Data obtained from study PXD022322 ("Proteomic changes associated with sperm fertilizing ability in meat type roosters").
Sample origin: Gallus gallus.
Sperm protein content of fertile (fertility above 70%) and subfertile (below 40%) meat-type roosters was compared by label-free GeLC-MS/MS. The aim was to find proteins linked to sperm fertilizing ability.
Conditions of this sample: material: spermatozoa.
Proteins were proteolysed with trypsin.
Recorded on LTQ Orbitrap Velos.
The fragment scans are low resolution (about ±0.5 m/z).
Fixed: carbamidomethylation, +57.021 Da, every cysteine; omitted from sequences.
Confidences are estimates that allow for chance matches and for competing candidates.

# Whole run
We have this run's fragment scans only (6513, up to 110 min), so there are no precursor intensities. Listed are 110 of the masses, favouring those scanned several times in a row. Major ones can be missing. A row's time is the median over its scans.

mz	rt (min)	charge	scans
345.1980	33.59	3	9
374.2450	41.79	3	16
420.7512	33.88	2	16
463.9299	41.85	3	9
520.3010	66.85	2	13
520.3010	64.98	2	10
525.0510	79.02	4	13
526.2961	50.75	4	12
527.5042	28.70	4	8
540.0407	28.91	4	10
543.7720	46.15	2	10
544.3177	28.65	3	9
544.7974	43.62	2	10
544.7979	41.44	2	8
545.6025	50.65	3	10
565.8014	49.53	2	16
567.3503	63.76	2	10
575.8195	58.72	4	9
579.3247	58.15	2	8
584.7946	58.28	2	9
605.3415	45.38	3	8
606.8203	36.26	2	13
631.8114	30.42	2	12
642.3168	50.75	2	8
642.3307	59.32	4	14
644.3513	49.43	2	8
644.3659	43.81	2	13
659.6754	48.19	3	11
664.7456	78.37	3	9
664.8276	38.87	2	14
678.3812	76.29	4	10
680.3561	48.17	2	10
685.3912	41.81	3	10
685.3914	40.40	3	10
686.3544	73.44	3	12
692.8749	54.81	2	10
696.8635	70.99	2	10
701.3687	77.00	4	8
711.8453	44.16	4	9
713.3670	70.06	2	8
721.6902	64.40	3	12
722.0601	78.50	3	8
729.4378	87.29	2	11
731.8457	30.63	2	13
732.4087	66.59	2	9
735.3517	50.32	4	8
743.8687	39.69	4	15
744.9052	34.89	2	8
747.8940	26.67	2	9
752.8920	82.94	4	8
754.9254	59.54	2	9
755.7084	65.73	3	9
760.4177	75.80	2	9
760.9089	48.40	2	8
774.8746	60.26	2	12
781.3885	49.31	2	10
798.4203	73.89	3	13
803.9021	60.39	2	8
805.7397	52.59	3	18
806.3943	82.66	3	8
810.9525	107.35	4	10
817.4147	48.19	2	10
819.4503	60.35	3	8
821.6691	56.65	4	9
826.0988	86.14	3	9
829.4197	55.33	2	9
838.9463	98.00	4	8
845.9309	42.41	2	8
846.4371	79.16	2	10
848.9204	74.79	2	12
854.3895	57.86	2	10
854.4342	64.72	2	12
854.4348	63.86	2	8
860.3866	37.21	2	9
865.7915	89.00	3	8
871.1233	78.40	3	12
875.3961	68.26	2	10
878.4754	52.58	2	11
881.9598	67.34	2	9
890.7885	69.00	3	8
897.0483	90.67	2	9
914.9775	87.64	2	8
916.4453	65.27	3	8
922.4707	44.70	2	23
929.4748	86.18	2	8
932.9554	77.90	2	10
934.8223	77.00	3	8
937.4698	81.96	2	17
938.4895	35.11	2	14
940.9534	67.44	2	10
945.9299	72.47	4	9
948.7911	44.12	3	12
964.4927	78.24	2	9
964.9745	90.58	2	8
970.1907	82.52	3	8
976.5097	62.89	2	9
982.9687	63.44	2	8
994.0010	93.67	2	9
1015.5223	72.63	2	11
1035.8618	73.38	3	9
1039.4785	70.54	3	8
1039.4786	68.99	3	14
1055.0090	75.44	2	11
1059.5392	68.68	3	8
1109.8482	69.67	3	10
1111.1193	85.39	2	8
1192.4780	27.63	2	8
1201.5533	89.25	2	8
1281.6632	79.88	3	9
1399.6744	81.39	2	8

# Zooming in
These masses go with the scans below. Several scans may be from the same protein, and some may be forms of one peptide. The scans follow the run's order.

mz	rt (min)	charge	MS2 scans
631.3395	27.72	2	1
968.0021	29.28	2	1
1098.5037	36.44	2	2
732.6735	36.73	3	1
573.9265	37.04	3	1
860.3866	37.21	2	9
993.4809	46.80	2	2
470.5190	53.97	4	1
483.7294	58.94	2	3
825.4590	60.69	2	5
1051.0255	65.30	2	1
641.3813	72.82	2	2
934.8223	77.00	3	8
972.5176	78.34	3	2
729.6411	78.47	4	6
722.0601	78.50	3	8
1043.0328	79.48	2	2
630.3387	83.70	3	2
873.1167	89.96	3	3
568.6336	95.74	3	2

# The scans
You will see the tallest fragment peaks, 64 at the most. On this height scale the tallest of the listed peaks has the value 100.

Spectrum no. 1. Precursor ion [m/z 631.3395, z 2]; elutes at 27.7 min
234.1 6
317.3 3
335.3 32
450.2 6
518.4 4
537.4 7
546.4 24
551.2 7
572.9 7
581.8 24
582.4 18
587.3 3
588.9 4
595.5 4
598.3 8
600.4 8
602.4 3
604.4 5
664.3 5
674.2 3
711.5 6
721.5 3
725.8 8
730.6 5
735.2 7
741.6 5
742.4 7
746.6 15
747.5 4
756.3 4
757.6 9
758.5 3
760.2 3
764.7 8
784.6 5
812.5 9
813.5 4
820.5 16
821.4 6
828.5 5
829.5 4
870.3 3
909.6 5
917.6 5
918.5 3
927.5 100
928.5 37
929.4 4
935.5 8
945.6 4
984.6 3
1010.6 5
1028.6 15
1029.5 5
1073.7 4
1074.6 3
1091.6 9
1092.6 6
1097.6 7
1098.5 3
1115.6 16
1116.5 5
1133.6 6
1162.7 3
Assignments:
ion	m/z
y2	234.1
y3	335.3
y4	450.2
y5	551.2
y6	664.3
y7	820.5
y8	935.5
y10	1091.6
y10^2+	546.4
y11	1162.7
y11^2+	581.8
b6	598.3
b7	711.5
b8	812.5
b9	927.5
b10	1028.6
b11	1115.6
y3-H2O	317.3
y8-H2O	917.6
b9-H2O	909.6
b10-H2O	1010.6
b11-H2O	1097.6
b8 M+1	813.5
y7 M+1	821.4
b9 M+1	928.5
b10 M+1	1029.5
y10 M+1	1092.6
b11 M+1	1116.5
Rank 1: VAGVDRLTDTSK
ID confidence: 99%
Protein: Tubulin polymerization promoting protein family member 2 (TPPP2, A0A8V0YA00)

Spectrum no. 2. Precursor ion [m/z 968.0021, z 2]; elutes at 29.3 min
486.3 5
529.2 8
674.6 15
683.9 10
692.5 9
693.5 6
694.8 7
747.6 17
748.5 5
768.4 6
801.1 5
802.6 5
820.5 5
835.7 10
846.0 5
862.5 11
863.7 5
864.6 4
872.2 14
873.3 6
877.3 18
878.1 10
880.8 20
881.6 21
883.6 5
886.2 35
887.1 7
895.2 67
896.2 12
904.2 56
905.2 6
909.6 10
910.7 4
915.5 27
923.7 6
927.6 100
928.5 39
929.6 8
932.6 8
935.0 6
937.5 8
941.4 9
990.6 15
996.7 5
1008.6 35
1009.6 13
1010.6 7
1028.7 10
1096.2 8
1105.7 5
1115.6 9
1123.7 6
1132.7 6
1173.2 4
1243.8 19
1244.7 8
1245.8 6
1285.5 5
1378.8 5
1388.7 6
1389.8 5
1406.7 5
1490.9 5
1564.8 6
Compared with scan 1, the neutral mass is about 673.33 Da heavier. Shared peaks include that scan's b9, b10 and b11. Shifted by that mass: scan 1's y3 to 1008.6 (y9 here), y4 to 1123.7 (y10 here).
Assignments:
ion	m/z
y6	692.5
y7	820.5
y9	1008.6
y10	1123.7
y13^2+	747.6
b9	927.6
b10	1028.7
b11	1115.6
b12	1243.8
b13	1406.7
b15	1564.8
b17^2+	895.2
y7-H2O	802.6
y9-H2O	990.6
y10-H2O	1105.7
b9-H2O	909.6
b14-NH3	1490.9
b17-H2O^2+	886.2
a13	1378.8
b9 M+1	928.5
y9 M+1	1009.6
b12 M+1	1244.7
Rank 1: VAGVDRLTDTSKYTGSHK
ID confidence: 99%
Protein: Tubulin polymerization promoting protein family member 2 (TPPP2, A0A8V0YA00)

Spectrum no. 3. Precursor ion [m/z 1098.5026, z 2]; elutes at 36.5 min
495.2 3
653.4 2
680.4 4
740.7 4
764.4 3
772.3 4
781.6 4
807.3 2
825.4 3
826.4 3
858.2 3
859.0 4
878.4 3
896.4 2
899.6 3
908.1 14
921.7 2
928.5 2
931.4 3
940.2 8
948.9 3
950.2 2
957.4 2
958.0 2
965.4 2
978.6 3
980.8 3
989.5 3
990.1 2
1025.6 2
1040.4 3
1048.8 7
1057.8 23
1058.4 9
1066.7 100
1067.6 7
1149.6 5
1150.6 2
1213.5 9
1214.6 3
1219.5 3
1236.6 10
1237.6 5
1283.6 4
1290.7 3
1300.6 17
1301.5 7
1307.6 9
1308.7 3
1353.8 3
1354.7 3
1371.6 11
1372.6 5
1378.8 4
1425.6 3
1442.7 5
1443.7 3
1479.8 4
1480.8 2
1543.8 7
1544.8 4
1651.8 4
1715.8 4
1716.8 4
Assignments:
ion	m/z
y4	495.2
y6	680.4
y7	781.6
y8	928.5
y11	1213.5
y12	1300.6
y13	1371.6
y14	1442.7
y15	1543.8
y17	1715.8
y19^2+	989.5
b6	653.4
b8	825.4
b9	896.4
b11	1040.4
y7-NH3	764.4
y12-NH3	1283.6
y13-NH3	1354.7
y14-NH3	1425.6
b8-H2O	807.3
b9-H2O	878.4
b10-H2O	965.4
y11 M+1	1214.6
y12 M+1	1301.5
y13 M+1	1372.6
y14 M+1	1443.7
y15 M+1	1544.8
y17 M+1	1716.8
Rank 1: FAVYGDTAASGNNM(ox)TGKNFSK
ID confidence: 99%
Protein: Tubulin polymerization promoting protein family member 2 (TPPP2, A0A8V0YA00)

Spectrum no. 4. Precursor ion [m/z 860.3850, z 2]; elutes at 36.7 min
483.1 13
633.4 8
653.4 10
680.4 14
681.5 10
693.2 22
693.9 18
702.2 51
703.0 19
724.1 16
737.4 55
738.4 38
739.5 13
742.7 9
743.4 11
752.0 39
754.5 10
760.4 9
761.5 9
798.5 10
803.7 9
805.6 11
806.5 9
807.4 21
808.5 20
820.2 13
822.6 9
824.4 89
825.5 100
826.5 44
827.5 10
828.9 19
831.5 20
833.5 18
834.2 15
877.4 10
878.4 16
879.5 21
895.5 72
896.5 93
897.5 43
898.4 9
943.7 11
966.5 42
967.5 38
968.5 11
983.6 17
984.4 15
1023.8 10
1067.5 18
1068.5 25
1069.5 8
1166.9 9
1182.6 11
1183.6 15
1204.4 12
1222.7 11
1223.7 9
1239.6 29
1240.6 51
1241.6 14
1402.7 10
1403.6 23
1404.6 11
Against scan 3, the neutral mass is about 476.24 Da lighter. Shared peaks include that scan's b6, b8 and b9. Shifted by that mass: scan 3's y11 to 737.4 (y7 here), y12 to 824.4 (y8 here), y13 to 895.5 (y9 here), y14 to 966.5 (y10 here), y15 to 1067.5 (y11 here).
Assignments:
ion	m/z
y6	680.4
y7	737.4
y8	824.4
y9	895.5
y10	966.5
y11	1067.5
y12	1182.6
y13	1239.6
y14	1402.7
y14^2+	702.2
b6	653.4
b7	754.5
b8	825.5
b9	896.5
b10	983.6
y9-H2O	877.4
b8-H2O or y8-NH3	807.4
y9-NH3 or b9-H2O	878.4
b8 M+1	826.5
b9 M+1	897.5
Rank 1: FAVYGDTAASGNNM(ox)TGK
ID confidence: 99%
Protein: Tubulin polymerization promoting protein family member 2 (TPPP2, A0A8V0YA00)

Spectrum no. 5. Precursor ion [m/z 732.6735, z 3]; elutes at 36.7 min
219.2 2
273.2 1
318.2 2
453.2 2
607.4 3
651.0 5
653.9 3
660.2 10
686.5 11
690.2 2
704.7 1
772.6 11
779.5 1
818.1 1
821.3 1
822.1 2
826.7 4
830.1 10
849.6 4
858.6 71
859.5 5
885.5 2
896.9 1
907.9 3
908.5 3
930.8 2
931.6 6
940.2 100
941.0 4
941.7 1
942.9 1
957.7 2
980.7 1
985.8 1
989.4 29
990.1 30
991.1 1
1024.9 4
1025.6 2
Assignments:
ion	m/z
y11^2+	607.4
y12^2+	651.0
y13^2+	686.5
y15^2+	772.6
y16^2+	830.1
y17^2+	858.6
y18^2+	940.2
y19^2+	989.4
y19^3+	660.2
y20^2+	1024.9
b3	318.2
b18^2+	908.5
y17-H2O^2+	849.6
a4	453.2
Rank 1: FAVYGDTAASGNNM(ox)TGKNFSK
ID confidence: 99%
Protein: Tubulin polymerization promoting protein family member 2 (TPPP2, A0A8V0YA00)

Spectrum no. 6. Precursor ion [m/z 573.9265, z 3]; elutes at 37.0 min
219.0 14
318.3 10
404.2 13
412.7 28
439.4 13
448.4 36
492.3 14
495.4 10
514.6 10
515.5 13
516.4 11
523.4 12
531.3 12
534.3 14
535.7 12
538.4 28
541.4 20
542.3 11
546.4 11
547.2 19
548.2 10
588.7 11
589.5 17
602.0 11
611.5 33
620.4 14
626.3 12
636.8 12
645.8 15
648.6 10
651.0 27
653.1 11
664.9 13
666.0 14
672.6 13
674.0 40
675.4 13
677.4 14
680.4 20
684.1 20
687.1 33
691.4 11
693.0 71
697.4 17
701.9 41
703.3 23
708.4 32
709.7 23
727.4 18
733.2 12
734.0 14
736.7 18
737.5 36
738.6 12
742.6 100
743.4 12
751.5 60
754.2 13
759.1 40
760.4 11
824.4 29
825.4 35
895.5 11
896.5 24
The same neutral mass as scan 4, in a different charge state and at about the same time. The peaks in common include that scan's b8, b9, y6, y7, y8, y9 and y14^2+.
Assignments:
ion	m/z
y6	680.4
y7	737.5
y8	824.4
y8^2+	412.7
y9	895.5
y9^2+	448.4
y11^2+	534.3
y13^2+	620.4
y14^2+	701.9
y15^2+	751.5
b3	318.3
b5	538.4
b8	825.4
b9	896.5
b10^2+	492.3
b14^2+	708.4
b15^2+	759.1
y7 M+1	738.6
Rank 1: FAVYGDTAASGNNM(ox)TGK
ID confidence: 99%
Protein: Tubulin polymerization promoting protein family member 2 (TPPP2, A0A8V0YA00)

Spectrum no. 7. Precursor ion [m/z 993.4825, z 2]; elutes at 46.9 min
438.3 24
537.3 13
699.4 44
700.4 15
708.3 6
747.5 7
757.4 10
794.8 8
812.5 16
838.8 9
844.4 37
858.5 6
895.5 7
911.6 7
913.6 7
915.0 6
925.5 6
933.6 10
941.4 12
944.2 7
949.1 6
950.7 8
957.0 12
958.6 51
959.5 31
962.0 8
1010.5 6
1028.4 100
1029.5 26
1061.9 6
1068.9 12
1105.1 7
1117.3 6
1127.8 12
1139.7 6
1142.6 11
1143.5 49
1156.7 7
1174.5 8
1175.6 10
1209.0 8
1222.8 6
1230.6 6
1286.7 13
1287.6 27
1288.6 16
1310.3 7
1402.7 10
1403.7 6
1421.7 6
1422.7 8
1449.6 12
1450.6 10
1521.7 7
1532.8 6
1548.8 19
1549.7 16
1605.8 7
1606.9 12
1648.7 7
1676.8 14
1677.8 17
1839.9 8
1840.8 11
Assignments:
ion	m/z
y6	700.4
y7	757.4
y8	844.4
y9	958.6
y11	1174.5
y12	1287.6
y13	1402.7
b7	699.4
b8	812.5
b9	913.6
b10	1028.4
b11	1142.6
b13	1286.7
b14	1449.6
b15	1548.8
b16	1605.8
b17	1676.8
b18	1839.9
y9-NH3	941.4
y11-H2O	1156.7
b9-H2O	895.5
b10-H2O	1010.5
a14	1421.7
y4 or b5-NH3	438.3
y5 or y10^2+	537.3
y9 M+1	959.5
b10 M+1	1029.5
y12 M+1	1288.6
y13 M+1	1403.7
b14 M+1	1450.6
b15 M+1	1549.7
b17 M+1	1677.8
Rank 1: GLAGREDLTDNSGYVGAYK
ID confidence: 99%
Protein: Tubulin polymerization promoting protein family member 2 (TPPP2, A0A8V0YA00)

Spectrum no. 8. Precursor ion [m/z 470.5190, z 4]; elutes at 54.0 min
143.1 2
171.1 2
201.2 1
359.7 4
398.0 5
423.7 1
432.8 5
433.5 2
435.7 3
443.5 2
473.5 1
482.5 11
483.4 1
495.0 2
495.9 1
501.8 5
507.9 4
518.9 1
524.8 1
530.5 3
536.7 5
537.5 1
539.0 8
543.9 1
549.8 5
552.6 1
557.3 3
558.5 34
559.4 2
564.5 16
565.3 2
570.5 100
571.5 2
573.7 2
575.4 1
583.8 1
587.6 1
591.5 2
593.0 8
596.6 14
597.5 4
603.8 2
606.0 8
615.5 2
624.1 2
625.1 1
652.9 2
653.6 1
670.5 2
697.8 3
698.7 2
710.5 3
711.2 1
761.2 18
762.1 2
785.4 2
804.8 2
Assignments:
ion	m/z
y7^2+	432.8
y8^2+	482.5
y9^2+	539.0
y10^2+	596.6
y12^2+	710.5
y13^2+	761.2
y14^2+	804.8
y15^3+	570.5
y15-H2O^3+	564.5
b6-H2O	557.3
b8-H2O	785.4
Rank 1: AVTSTDIDIVFNKVKTK
ID confidence: 99%
Protein: Tubulin polymerization promoting protein family member 2 (TPPP2, A0A8V0YA00)

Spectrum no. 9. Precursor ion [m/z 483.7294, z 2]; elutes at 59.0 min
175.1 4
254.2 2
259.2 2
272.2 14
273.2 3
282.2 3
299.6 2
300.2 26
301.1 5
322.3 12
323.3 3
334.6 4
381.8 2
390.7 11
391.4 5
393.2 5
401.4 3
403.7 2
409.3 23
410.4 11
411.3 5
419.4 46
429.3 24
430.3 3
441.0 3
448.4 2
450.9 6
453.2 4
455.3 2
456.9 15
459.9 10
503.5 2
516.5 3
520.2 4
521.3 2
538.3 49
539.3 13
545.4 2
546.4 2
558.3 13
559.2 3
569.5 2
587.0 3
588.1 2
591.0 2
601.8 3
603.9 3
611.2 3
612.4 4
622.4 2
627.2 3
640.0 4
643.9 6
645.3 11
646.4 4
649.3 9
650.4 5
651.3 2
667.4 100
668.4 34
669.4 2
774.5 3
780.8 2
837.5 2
Assignments:
ion	m/z
y1	175.1
y2	322.3
y3	409.3
y4	538.3
y5	667.4
y6^2+	390.7
y7	837.5
y7^2+	419.4
b3	300.2
b4	429.3
b5	558.3
b6	645.3
y4-H2O	520.2
y5-H2O	649.3
b3-H2O	282.2
b6-H2O	627.2
b7-H2O	774.5
a3	272.2
b4 M+1	430.3
y4 M+1	539.3
b5 M+1	559.2
b6 M+1	646.4
y5-H2O M+1	650.4
y5 M+1	668.4
Rank 1: (ac)-SGLEESFR
ID confidence: 99%
Protein: Tubulin polymerization promoting protein family member 2 (TPPP2, A0A8V0YA00)

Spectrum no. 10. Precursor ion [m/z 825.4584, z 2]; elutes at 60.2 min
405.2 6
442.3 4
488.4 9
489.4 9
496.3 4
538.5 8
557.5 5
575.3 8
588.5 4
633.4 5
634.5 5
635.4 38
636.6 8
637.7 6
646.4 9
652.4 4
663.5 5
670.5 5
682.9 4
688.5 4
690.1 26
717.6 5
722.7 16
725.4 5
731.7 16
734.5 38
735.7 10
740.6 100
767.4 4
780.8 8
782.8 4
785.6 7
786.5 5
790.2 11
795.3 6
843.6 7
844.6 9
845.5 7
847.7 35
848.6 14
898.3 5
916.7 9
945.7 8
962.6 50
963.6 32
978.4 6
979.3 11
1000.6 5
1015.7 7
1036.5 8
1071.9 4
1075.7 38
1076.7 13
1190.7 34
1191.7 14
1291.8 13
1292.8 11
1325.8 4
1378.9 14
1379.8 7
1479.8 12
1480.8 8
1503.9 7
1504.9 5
Assignments:
ion	m/z
y4	488.4
y5	635.4
y6	734.5
y7	847.7
y8	962.6
y9	1075.7
y9^2+	538.5
y10	1190.7
y11	1291.8
y11^2+	646.4
y12	1378.9
y12^2+	690.1
y13	1479.8
y13^2+	740.6
y14^2+	790.2
b6	575.3
b7	688.5
b9	916.7
b10	1015.7
b14	1503.9
y8-NH3	945.7
y13-H2O^2+	731.7
b5-H2O	442.3
b7-H2O	670.5
b8-H2O	785.6
y5 M+1	636.6
y6 M+1	735.7
y7 M+1	848.6
y8 M+1	963.6
y9 M+1	1076.7
y10 M+1	1191.7
y11 M+1	1292.8
y12 M+1	1379.8
y13 M+1	1480.8
b14 M+1	1504.9
Rank 1: AVTSTDIDIVFNKVK
ID confidence: 99%
Protein: Tubulin polymerization promoting protein family member 2 (TPPP2, A0A8V0YA00)

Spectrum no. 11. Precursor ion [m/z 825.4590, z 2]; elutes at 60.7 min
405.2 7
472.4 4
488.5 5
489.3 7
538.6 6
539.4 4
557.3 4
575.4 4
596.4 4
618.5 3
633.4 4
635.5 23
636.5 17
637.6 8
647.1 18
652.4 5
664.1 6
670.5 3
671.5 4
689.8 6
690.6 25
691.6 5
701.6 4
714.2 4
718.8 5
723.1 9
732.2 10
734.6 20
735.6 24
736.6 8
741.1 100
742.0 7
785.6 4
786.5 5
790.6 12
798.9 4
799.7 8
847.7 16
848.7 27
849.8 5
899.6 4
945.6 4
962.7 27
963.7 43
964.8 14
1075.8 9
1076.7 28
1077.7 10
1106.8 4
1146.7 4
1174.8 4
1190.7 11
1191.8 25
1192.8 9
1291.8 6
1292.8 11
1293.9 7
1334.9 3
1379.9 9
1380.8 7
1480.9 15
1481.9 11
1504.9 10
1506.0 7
Same precursor as scan 10. Shared peaks include that scan's y5, y6, y7, y8, y9, y9^2+, y10 and y11.
Assignments:
ion	m/z
y4	488.5
y5	635.5
y6	734.6
y7	847.7
y8	962.7
y9	1075.8
y9^2+	538.6
y10	1190.7
y11	1291.8
b6	575.4
y5-NH3	618.5
y8-NH3	945.6
b6-H2O	557.3
b7-H2O	670.5
b8-H2O	785.6
Rank 1: AVTSTDIDIVFNKVK
ID confidence: 99%
Protein: Tubulin polymerization promoting protein family member 2 (TPPP2, A0A8V0YA00)

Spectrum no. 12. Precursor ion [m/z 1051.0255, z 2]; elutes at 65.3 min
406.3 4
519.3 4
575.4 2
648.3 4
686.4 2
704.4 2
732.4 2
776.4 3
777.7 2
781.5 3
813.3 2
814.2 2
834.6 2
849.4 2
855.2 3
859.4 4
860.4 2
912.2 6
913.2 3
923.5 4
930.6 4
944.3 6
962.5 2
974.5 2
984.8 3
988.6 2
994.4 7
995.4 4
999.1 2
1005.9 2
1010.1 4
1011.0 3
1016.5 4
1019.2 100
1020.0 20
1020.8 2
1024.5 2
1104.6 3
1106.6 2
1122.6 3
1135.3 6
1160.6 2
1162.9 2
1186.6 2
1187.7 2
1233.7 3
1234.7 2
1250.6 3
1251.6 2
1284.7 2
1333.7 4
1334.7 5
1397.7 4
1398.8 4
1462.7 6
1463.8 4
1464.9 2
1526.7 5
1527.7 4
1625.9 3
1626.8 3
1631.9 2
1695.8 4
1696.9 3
Assignments:
ion	m/z
y3	406.3
y4	519.3
y5	648.3
y6	776.4
y7	923.5
y9	1122.6
y10	1250.6
y11	1397.7
y12	1526.7
y13	1625.9
b5	575.4
b6	704.4
b14	1695.8
y9-H2O	1104.6
y10-NH3	1233.7
b6-H2O	686.4
b8-NH3	962.5
b10-H2O	1160.6
y10-NH3 M+1	1234.7
y10 M+1	1251.6
y11 M+1	1398.8
y12 M+1	1527.7
y13 M+1	1626.8
b14 M+1	1696.9
Rank 1: TINFVEFQQAM(ox)KEICVK
ID confidence: 99%
Protein: Tubulin polymerization promoting protein family member 2 (TPPP2, A0A8V0YA00)

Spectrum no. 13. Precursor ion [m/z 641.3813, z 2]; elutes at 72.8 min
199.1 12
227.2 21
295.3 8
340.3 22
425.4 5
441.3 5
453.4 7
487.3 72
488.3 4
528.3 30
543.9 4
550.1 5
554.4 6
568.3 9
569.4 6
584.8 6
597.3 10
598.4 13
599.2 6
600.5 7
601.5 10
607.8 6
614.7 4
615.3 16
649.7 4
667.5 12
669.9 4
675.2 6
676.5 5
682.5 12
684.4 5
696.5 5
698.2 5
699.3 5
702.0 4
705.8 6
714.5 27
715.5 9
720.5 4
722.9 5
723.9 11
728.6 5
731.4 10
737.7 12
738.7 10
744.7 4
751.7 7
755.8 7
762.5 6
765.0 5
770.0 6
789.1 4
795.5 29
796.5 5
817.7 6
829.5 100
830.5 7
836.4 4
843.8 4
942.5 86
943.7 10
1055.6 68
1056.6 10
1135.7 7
Assignments:
ion	m/z
y4	487.3
y5	615.3
y6	714.5
y7	829.5
y8	942.5
y9	1055.6
y9^2+	528.3
b2	227.2
b3	340.3
b4	453.4
b5	568.3
b6	667.5
b7	795.5
b10	1135.7
y5-H2O	597.3
y5-NH3	598.4
a2	199.1
a4	425.4
y4 M+1	488.3
y5-NH3 M+1	599.2
y6 M+1	715.5
b7 M+1	796.5
y7 M+1	830.5
y8 M+1	943.7
y9 M+1	1056.6
Rank 1: ILIIDVQPGWK
ID confidence: 99%
Protein: DnaJ homolog subfamily B member 13 (DNAJB13, E1C599)

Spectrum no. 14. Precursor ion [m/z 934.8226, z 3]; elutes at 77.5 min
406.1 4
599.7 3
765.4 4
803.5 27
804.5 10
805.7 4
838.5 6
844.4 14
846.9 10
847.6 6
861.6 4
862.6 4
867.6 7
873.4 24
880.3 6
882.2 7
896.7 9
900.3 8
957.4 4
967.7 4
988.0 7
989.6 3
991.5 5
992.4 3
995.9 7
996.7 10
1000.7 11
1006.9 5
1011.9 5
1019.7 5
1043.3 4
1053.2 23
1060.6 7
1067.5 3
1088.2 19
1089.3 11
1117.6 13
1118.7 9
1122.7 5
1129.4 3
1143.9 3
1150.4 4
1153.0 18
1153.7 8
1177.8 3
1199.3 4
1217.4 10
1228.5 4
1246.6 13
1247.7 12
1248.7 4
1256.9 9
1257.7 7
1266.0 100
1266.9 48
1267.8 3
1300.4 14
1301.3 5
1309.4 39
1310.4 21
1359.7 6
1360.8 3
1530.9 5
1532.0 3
Assignments:
ion	m/z
y4	406.1
y8	803.5
y10	1060.6
y11	1117.6
y12	1246.6
y13	1359.7
y15^2+	765.4
y16^2+	846.9
y17^2+	896.7
y19^2+	995.9
y21^2+	1088.2
y22^2+	1153.0
y23^2+	1217.4
y24^2+	1266.0
y24^3+	844.4
y25^2+	1309.4
y25^3+	873.4
b19^2+	1000.7
b23^2+	1199.3
y25-H2O^2+	1300.4
y8 M+1	804.5
y11 M+1	1118.7
y12 M+1	1247.7
y13 M+1	1360.8
Rank 1: GKSPEEALQAVYGLIEGKEPSNVGTTK
ID confidence: 99%
Protein: Tubulin polymerization promoting protein family member 2 (TPPP2, A0A8V0YA00)

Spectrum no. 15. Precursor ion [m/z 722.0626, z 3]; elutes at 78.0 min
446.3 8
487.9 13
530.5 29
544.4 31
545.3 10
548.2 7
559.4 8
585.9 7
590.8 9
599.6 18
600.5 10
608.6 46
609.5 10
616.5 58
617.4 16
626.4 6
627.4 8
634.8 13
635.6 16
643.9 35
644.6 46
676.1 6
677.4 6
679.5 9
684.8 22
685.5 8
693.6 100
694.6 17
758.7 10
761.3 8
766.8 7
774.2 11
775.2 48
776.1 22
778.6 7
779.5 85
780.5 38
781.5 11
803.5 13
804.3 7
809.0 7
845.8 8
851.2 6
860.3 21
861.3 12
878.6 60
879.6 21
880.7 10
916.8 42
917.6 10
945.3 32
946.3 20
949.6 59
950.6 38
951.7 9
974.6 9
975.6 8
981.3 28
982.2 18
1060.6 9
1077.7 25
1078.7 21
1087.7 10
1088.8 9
Assignments:
ion	m/z
y4	446.3
y5	559.4
y6	616.5
y7	779.5
y8	878.6
y9	949.6
y10	1077.7
y15^2+	809.0
y18^2+	945.3
b5	548.2
b9	974.6
b9^2+	487.9
b10	1087.7
b10^2+	544.4
b11^2+	608.6
b12^2+	643.9
b13^2+	693.6
b14^2+	775.2
b15^2+	803.5
b16^2+	860.3
b18^2+	981.3
y10-NH3	1060.6
b6-H2O	627.4
b11-H2O^2+	599.6
b16-H2O^2+	851.2
b17^2+ or y17^2+	916.8
y6 M+1	617.4
y7 M+1	780.5
y8 M+1	879.6
y9 M+1	950.6
y10 M+1	1078.7
b10 M+1	1088.8
Rank 1: FKGKSPEEALQAVYGLIEGK
ID confidence: 99%
Protein: Tubulin polymerization promoting protein family member 2 (TPPP2, A0A8V0YA00)

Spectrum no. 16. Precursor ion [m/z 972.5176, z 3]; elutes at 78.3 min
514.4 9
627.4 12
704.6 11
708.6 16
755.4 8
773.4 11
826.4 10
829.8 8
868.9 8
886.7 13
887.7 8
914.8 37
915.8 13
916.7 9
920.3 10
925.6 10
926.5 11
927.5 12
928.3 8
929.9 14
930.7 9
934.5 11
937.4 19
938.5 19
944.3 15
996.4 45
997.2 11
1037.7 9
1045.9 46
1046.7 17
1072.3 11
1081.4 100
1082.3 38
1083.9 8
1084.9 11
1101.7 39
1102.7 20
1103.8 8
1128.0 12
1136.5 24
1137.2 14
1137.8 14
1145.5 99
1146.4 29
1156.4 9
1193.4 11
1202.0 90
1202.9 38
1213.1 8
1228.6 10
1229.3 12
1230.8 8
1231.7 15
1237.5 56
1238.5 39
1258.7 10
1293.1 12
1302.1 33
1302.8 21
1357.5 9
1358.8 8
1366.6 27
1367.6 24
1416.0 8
Assignments:
ion	m/z
y7	704.6
y11	1101.7
y12	1230.8
y14	1416.0
y14^2+	708.6
y15^2+	773.4
y16^2+	829.8
y18^2+	914.8
y19^2+	996.4
y20^2+	1045.9
y21^2+	1081.4
y23^2+	1202.0
y24^2+	1237.5
y25^2+	1302.1
y26^2+	1366.6
b5	514.4
b6	627.4
b7	755.4
b8	826.4
b9	925.6
b12	1258.7
b11 or y22^2+	1145.5
y11 M+1	1102.7
Rank 1: SPEEALQAVYGLIEGKEPSNVGTTKVAK
ID confidence: 99%
Protein: Tubulin polymerization promoting protein family member 2 (TPPP2, A0A8V0YA00)

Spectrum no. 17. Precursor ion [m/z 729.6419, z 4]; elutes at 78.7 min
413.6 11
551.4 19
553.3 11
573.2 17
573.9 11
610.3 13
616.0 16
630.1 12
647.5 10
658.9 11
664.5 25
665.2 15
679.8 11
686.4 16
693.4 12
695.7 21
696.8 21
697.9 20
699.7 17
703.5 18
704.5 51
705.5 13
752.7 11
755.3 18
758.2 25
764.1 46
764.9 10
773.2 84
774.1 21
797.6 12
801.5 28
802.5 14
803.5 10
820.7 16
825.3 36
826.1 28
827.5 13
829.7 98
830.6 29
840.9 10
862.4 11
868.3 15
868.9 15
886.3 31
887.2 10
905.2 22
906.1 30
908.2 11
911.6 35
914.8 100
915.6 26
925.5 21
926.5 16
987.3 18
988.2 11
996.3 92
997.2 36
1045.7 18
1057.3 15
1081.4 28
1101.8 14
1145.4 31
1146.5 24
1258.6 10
The same neutral mass as scan 16, in a different charge state and at about the same time. Recurring here: scan 16's y7, y11, y15^2+, y16^2+, y18^2+, y19^2+, y20^2+ and y21^2+.
Assignments:
ion	m/z
y6	647.5
y7	704.5
y11	1101.8
y11^2+	551.4
y12^2+	616.0
y15^2+	773.2
y16^2+	829.7
y17^2+	886.3
y18^2+	914.8
y19^2+	996.3
y20^2+	1045.7
y21^2+	1081.4
y24^3+	825.3
y26^3+	911.6
b7	755.3
b9	925.5
b12	1258.6
b17^2+	908.2
b20^2+	1057.3
y7-H2O or b13^2+	686.4
y22^3+ or y15-H2O^2+	764.1
y22^2+ or b11	1145.4
y7 M+1	705.5
b9 M+1	926.5
Rank 1: SPEEALQAVYGLIEGKEPSNVGTTKVAK
ID confidence: 99%
Protein: Tubulin polymerization promoting protein family member 2 (TPPP2, A0A8V0YA00)

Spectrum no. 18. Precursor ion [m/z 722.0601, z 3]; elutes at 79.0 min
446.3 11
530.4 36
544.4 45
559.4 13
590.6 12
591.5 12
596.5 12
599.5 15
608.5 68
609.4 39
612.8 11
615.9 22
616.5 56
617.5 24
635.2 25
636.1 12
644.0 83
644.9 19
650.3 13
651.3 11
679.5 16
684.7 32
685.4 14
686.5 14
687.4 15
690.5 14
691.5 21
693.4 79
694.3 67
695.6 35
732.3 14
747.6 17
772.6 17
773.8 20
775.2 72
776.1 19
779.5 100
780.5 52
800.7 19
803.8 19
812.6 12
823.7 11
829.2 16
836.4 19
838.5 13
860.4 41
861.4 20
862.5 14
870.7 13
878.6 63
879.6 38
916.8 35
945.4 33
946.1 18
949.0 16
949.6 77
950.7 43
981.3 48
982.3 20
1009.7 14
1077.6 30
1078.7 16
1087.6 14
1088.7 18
Same precursor as scan 15. Shared peaks include scan 15's y4, y5, y6, y7, y8, y9, y10 and y18^2+.
Assignments:
ion	m/z
y4	446.3
y5	559.4
y6	616.5
y7	779.5
y8	878.6
y9	949.6
y10	1077.6
y18^2+	945.4
b10	1087.6
b10^2+	544.4
b11^2+	608.5
b12^2+	644.0
b13^2+	693.4
b14^2+	775.2
b16^2+	860.4
b18^2+	981.3
b11-H2O^2+ or y6-NH3	599.5
y17^2+ or b17^2+	916.8
y6 M+1	617.5
y7 M+1	780.5
y8 M+1	879.6
y9 M+1	950.7
y10 M+1	1078.7
Rank 1: FKGKSPEEALQAVYGLIEGK
ID confidence: 99%
Protein: Tubulin polymerization promoting protein family member 2 (TPPP2, A0A8V0YA00)

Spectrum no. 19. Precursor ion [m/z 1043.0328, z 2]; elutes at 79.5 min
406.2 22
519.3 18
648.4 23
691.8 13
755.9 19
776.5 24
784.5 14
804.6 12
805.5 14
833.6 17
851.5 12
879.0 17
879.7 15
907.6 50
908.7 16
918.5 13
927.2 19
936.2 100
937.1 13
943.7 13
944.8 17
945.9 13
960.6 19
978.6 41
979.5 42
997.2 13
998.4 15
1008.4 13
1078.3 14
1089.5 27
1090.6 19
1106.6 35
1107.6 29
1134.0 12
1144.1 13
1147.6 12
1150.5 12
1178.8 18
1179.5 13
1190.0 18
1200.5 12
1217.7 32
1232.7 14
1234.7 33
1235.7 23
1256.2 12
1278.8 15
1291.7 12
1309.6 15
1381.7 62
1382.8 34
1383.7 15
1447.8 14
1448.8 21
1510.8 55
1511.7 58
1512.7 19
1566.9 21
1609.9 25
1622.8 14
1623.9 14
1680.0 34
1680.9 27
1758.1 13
Relative to scan 12, the neutral mass is about 15.99 Da lighter. Shared peaks include that scan's y3, y4, y5 and y6. Moved by the same mass: that scan's b14 to 1680.0, y7 to 907.6, y9 to 1106.6, y10 to 1234.7, y11 to 1381.7.
Assignments:
ion	m/z
y3	406.2
y4	519.3
y5	648.4
y6	776.5
y7	907.6
y8	978.6
y9	1106.6
y10	1234.7
y11	1381.7
y12	1510.8
y12^2+	755.9
y13	1609.9
y13^2+	805.5
y14^2+	879.0
y15^2+	936.2
b7	851.5
b8	979.5
b10	1178.8
b11	1309.6
b13	1566.9
b14	1680.0
y15-H2O^2+	927.2
b11-H2O	1291.7
b9-H2O or y9-NH3	1089.5
y7 M+1	908.7
y10 M+1	1235.7
y11 M+1	1382.8
y12 M+1	1511.7
b14 M+1	1680.9
Rank 1: TINFVEFQQAMKEICVK
ID confidence: 99%
Protein: Tubulin polymerization promoting protein family member 2 (TPPP2, A0A8V0YA00)

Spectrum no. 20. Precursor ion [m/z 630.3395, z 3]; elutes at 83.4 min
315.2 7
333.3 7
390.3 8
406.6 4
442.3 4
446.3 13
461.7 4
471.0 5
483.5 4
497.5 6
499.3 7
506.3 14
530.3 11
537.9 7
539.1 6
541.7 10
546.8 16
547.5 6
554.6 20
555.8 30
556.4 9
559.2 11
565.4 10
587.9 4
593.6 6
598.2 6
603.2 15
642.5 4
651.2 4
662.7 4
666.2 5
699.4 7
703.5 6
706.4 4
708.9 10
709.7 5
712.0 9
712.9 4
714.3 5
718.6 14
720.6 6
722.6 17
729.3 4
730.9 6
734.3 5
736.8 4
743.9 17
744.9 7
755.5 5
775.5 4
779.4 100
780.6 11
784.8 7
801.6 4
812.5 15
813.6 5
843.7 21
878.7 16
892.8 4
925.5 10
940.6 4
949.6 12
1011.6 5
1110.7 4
Against scan 18, the neutral mass is about 275.16 Da lighter. Recurring here: scan 18's y4, y5, y7, y8 and y9. Moved by the same mass, divided by the ion's charge: scan 18's b10 to 812.5 (b8 here), b11^2+ to 471.0 (b9^2+ here), b12^2+ to 506.3 (b10^2+ here), b13^2+ to 555.8 (b11^2+ here), b16^2+ to 722.6 (b14^2+ here).
Assignments:
ion	m/z
y3	333.3
y4	446.3
y5	559.2
y7	779.4
y7^2+	390.3
y8	878.7
y9	949.6
b5	499.3
b7	699.4
b8	812.5
b9	940.6
b9^2+	471.0
b10	1011.6
b10^2+	506.3
b11	1110.7
b11^2+	555.8
b14^2+	722.6
b11-H2O^2+	546.8
b16^2+ or y16-H2O^2+	843.7
y7 M+1	780.6
b8 M+1	813.6
Rank 1: GKSPEEALQAVYGLIEGK
ID confidence: 99%
Protein: Tubulin polymerization promoting protein family member 2 (TPPP2, A0A8V0YA00)

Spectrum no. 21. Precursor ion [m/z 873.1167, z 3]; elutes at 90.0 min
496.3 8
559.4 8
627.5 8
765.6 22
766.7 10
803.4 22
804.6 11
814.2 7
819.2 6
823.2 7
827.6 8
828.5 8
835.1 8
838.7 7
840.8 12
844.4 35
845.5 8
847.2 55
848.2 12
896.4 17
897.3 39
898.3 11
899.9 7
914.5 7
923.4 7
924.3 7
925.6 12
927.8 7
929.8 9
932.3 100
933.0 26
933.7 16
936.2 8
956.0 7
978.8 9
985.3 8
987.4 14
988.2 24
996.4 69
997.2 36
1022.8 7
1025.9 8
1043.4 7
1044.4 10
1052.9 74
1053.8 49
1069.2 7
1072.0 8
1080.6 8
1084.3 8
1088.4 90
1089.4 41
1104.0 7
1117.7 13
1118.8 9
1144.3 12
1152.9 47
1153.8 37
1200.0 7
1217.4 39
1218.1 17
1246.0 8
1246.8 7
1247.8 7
Against scan 14, this peptide measures about 185.12 Da lighter. The peaks in common include scan 14's y12, y15^2+, y16^2+, y17^2+, y19^2+, y22^2+, y23^2+ and y24^3+.
Assignments:
ion	m/z
y8	803.4
y11	1117.7
y12	1246.8
y15^2+	765.6
y16^2+	847.2
y17^2+	896.4
y19^2+	996.4
y20^2+	1052.9
y22^2+	1152.9
y23^2+	1217.4
y24^3+	844.4
b6	627.5
b9	925.6
y9-H2O	914.5
b5-H2O	496.3
y18^2+ or y9	932.3
y21^2+ or b10	1088.4
y8 M+1	804.6
y11 M+1	1118.8
Rank 1: SPEEALQAVYGLIEGKEPSNVGTTK
ID confidence: 90%
Protein: Tubulin polymerization promoting protein family member 2 (TPPP2, A0A8V0YA00)

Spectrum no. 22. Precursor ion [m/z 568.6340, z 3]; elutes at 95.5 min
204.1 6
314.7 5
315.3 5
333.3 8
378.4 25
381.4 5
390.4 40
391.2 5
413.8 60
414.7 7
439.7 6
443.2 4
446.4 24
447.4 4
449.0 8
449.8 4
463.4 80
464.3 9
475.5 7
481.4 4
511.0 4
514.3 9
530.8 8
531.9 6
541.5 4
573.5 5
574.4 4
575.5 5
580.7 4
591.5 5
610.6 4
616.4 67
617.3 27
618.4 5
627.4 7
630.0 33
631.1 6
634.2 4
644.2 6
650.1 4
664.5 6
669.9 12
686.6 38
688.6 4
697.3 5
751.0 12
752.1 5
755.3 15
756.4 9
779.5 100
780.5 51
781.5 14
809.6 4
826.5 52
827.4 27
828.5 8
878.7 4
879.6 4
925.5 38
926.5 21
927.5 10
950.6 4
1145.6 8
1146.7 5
Relative to scan 20, this peptide measures about 185.12 Da lighter. The peaks in common include scan 20's y3, y4, y7, y7^2+ and y8. Moved by the same mass, divided by the ion's charge: scan 20's b7 to 514.3 (b5 here), b8 to 627.4 (b6 here), b9 to 755.3 (b7 here), b9^2+ to 378.4 (b7^2+ here), b10 to 826.5 (b8 here).
Assignments:
ion	m/z
y2	204.1
y3	333.3
y4	446.4
y6	616.4
y7	779.5
y7^2+	390.4
y8	878.7
y9^2+	475.5
b4	443.2
b5	514.3
b6	627.4
b7	755.3
b7^2+	378.4
b8	826.5
b8^2+	413.8
b9	925.5
b9^2+	463.4
b11	1145.6
b11^2+	573.5
b12^2+	630.0
b13^2+	686.6
b14^2+	751.0
y3-H2O	315.3
y4 M+1	447.4
y6 M+1	617.3
b7 M+1	756.4
y7 M+1	780.5
b8 M+1	827.4
b9 M+1	926.5
b11 M+1	1146.7
Rank 1: SPEEALQAVYGLIEGK
ID confidence: 99%
Protein: Tubulin polymerization promoting protein family member 2 (TPPP2, A0A8V0YA00)

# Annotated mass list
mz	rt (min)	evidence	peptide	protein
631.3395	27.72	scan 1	VAGVDRLTDTSK	TPPP2
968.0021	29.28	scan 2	VAGVDRLTDTSKYTGSHK	TPPP2
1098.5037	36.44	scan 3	FAVYGDTAASGNNM(ox)TGKNFSK	TPPP2
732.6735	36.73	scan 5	FAVYGDTAASGNNM(ox)TGKNFSK	TPPP2
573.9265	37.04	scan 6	FAVYGDTAASGNNM(ox)TGK	TPPP2
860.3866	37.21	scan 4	FAVYGDTAASGNNM(ox)TGK	TPPP2
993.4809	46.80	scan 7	GLAGREDLTDNSGYVGAYK	TPPP2
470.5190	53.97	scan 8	AVTSTDIDIVFNKVKTK	TPPP2
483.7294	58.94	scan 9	(ac)-SGLEESFR	TPPP2
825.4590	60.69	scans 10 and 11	AVTSTDIDIVFNKVK	TPPP2
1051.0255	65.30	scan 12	TINFVEFQQAM(ox)KEICVK	TPPP2
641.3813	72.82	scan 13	ILIIDVQPGWK	DNAJB13
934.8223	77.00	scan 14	GKSPEEALQAVYGLIEGKEPSNVGTTK	TPPP2
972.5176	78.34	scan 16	SPEEALQAVYGLIEGKEPSNVGTTKVAK	TPPP2
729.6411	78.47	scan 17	SPEEALQAVYGLIEGKEPSNVGTTKVAK	TPPP2
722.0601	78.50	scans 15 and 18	FKGKSPEEALQAVYGLIEGK	TPPP2
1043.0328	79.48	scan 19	TINFVEFQQAMKEICVK	TPPP2
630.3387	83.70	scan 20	GKSPEEALQAVYGLIEGK	TPPP2
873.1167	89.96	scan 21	SPEEALQAVYGLIEGKEPSNVGTTK	TPPP2
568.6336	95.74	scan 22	SPEEALQAVYGLIEGK	TPPP2

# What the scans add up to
- Scans 1, 2, 3, 4, 5, 6, 7, 8, 9, 10, 11, 12, 14, 15, 16, 17, 18, 19, 20, 21 and 22: 15 peptides of Tubulin polymerization promoting protein family member 2 (TPPP2, A0A8V0YA00). These scans cover residues 2-9, 11-31, 43-59, 63-79, 81-130 and 141-159 of its 168 residues.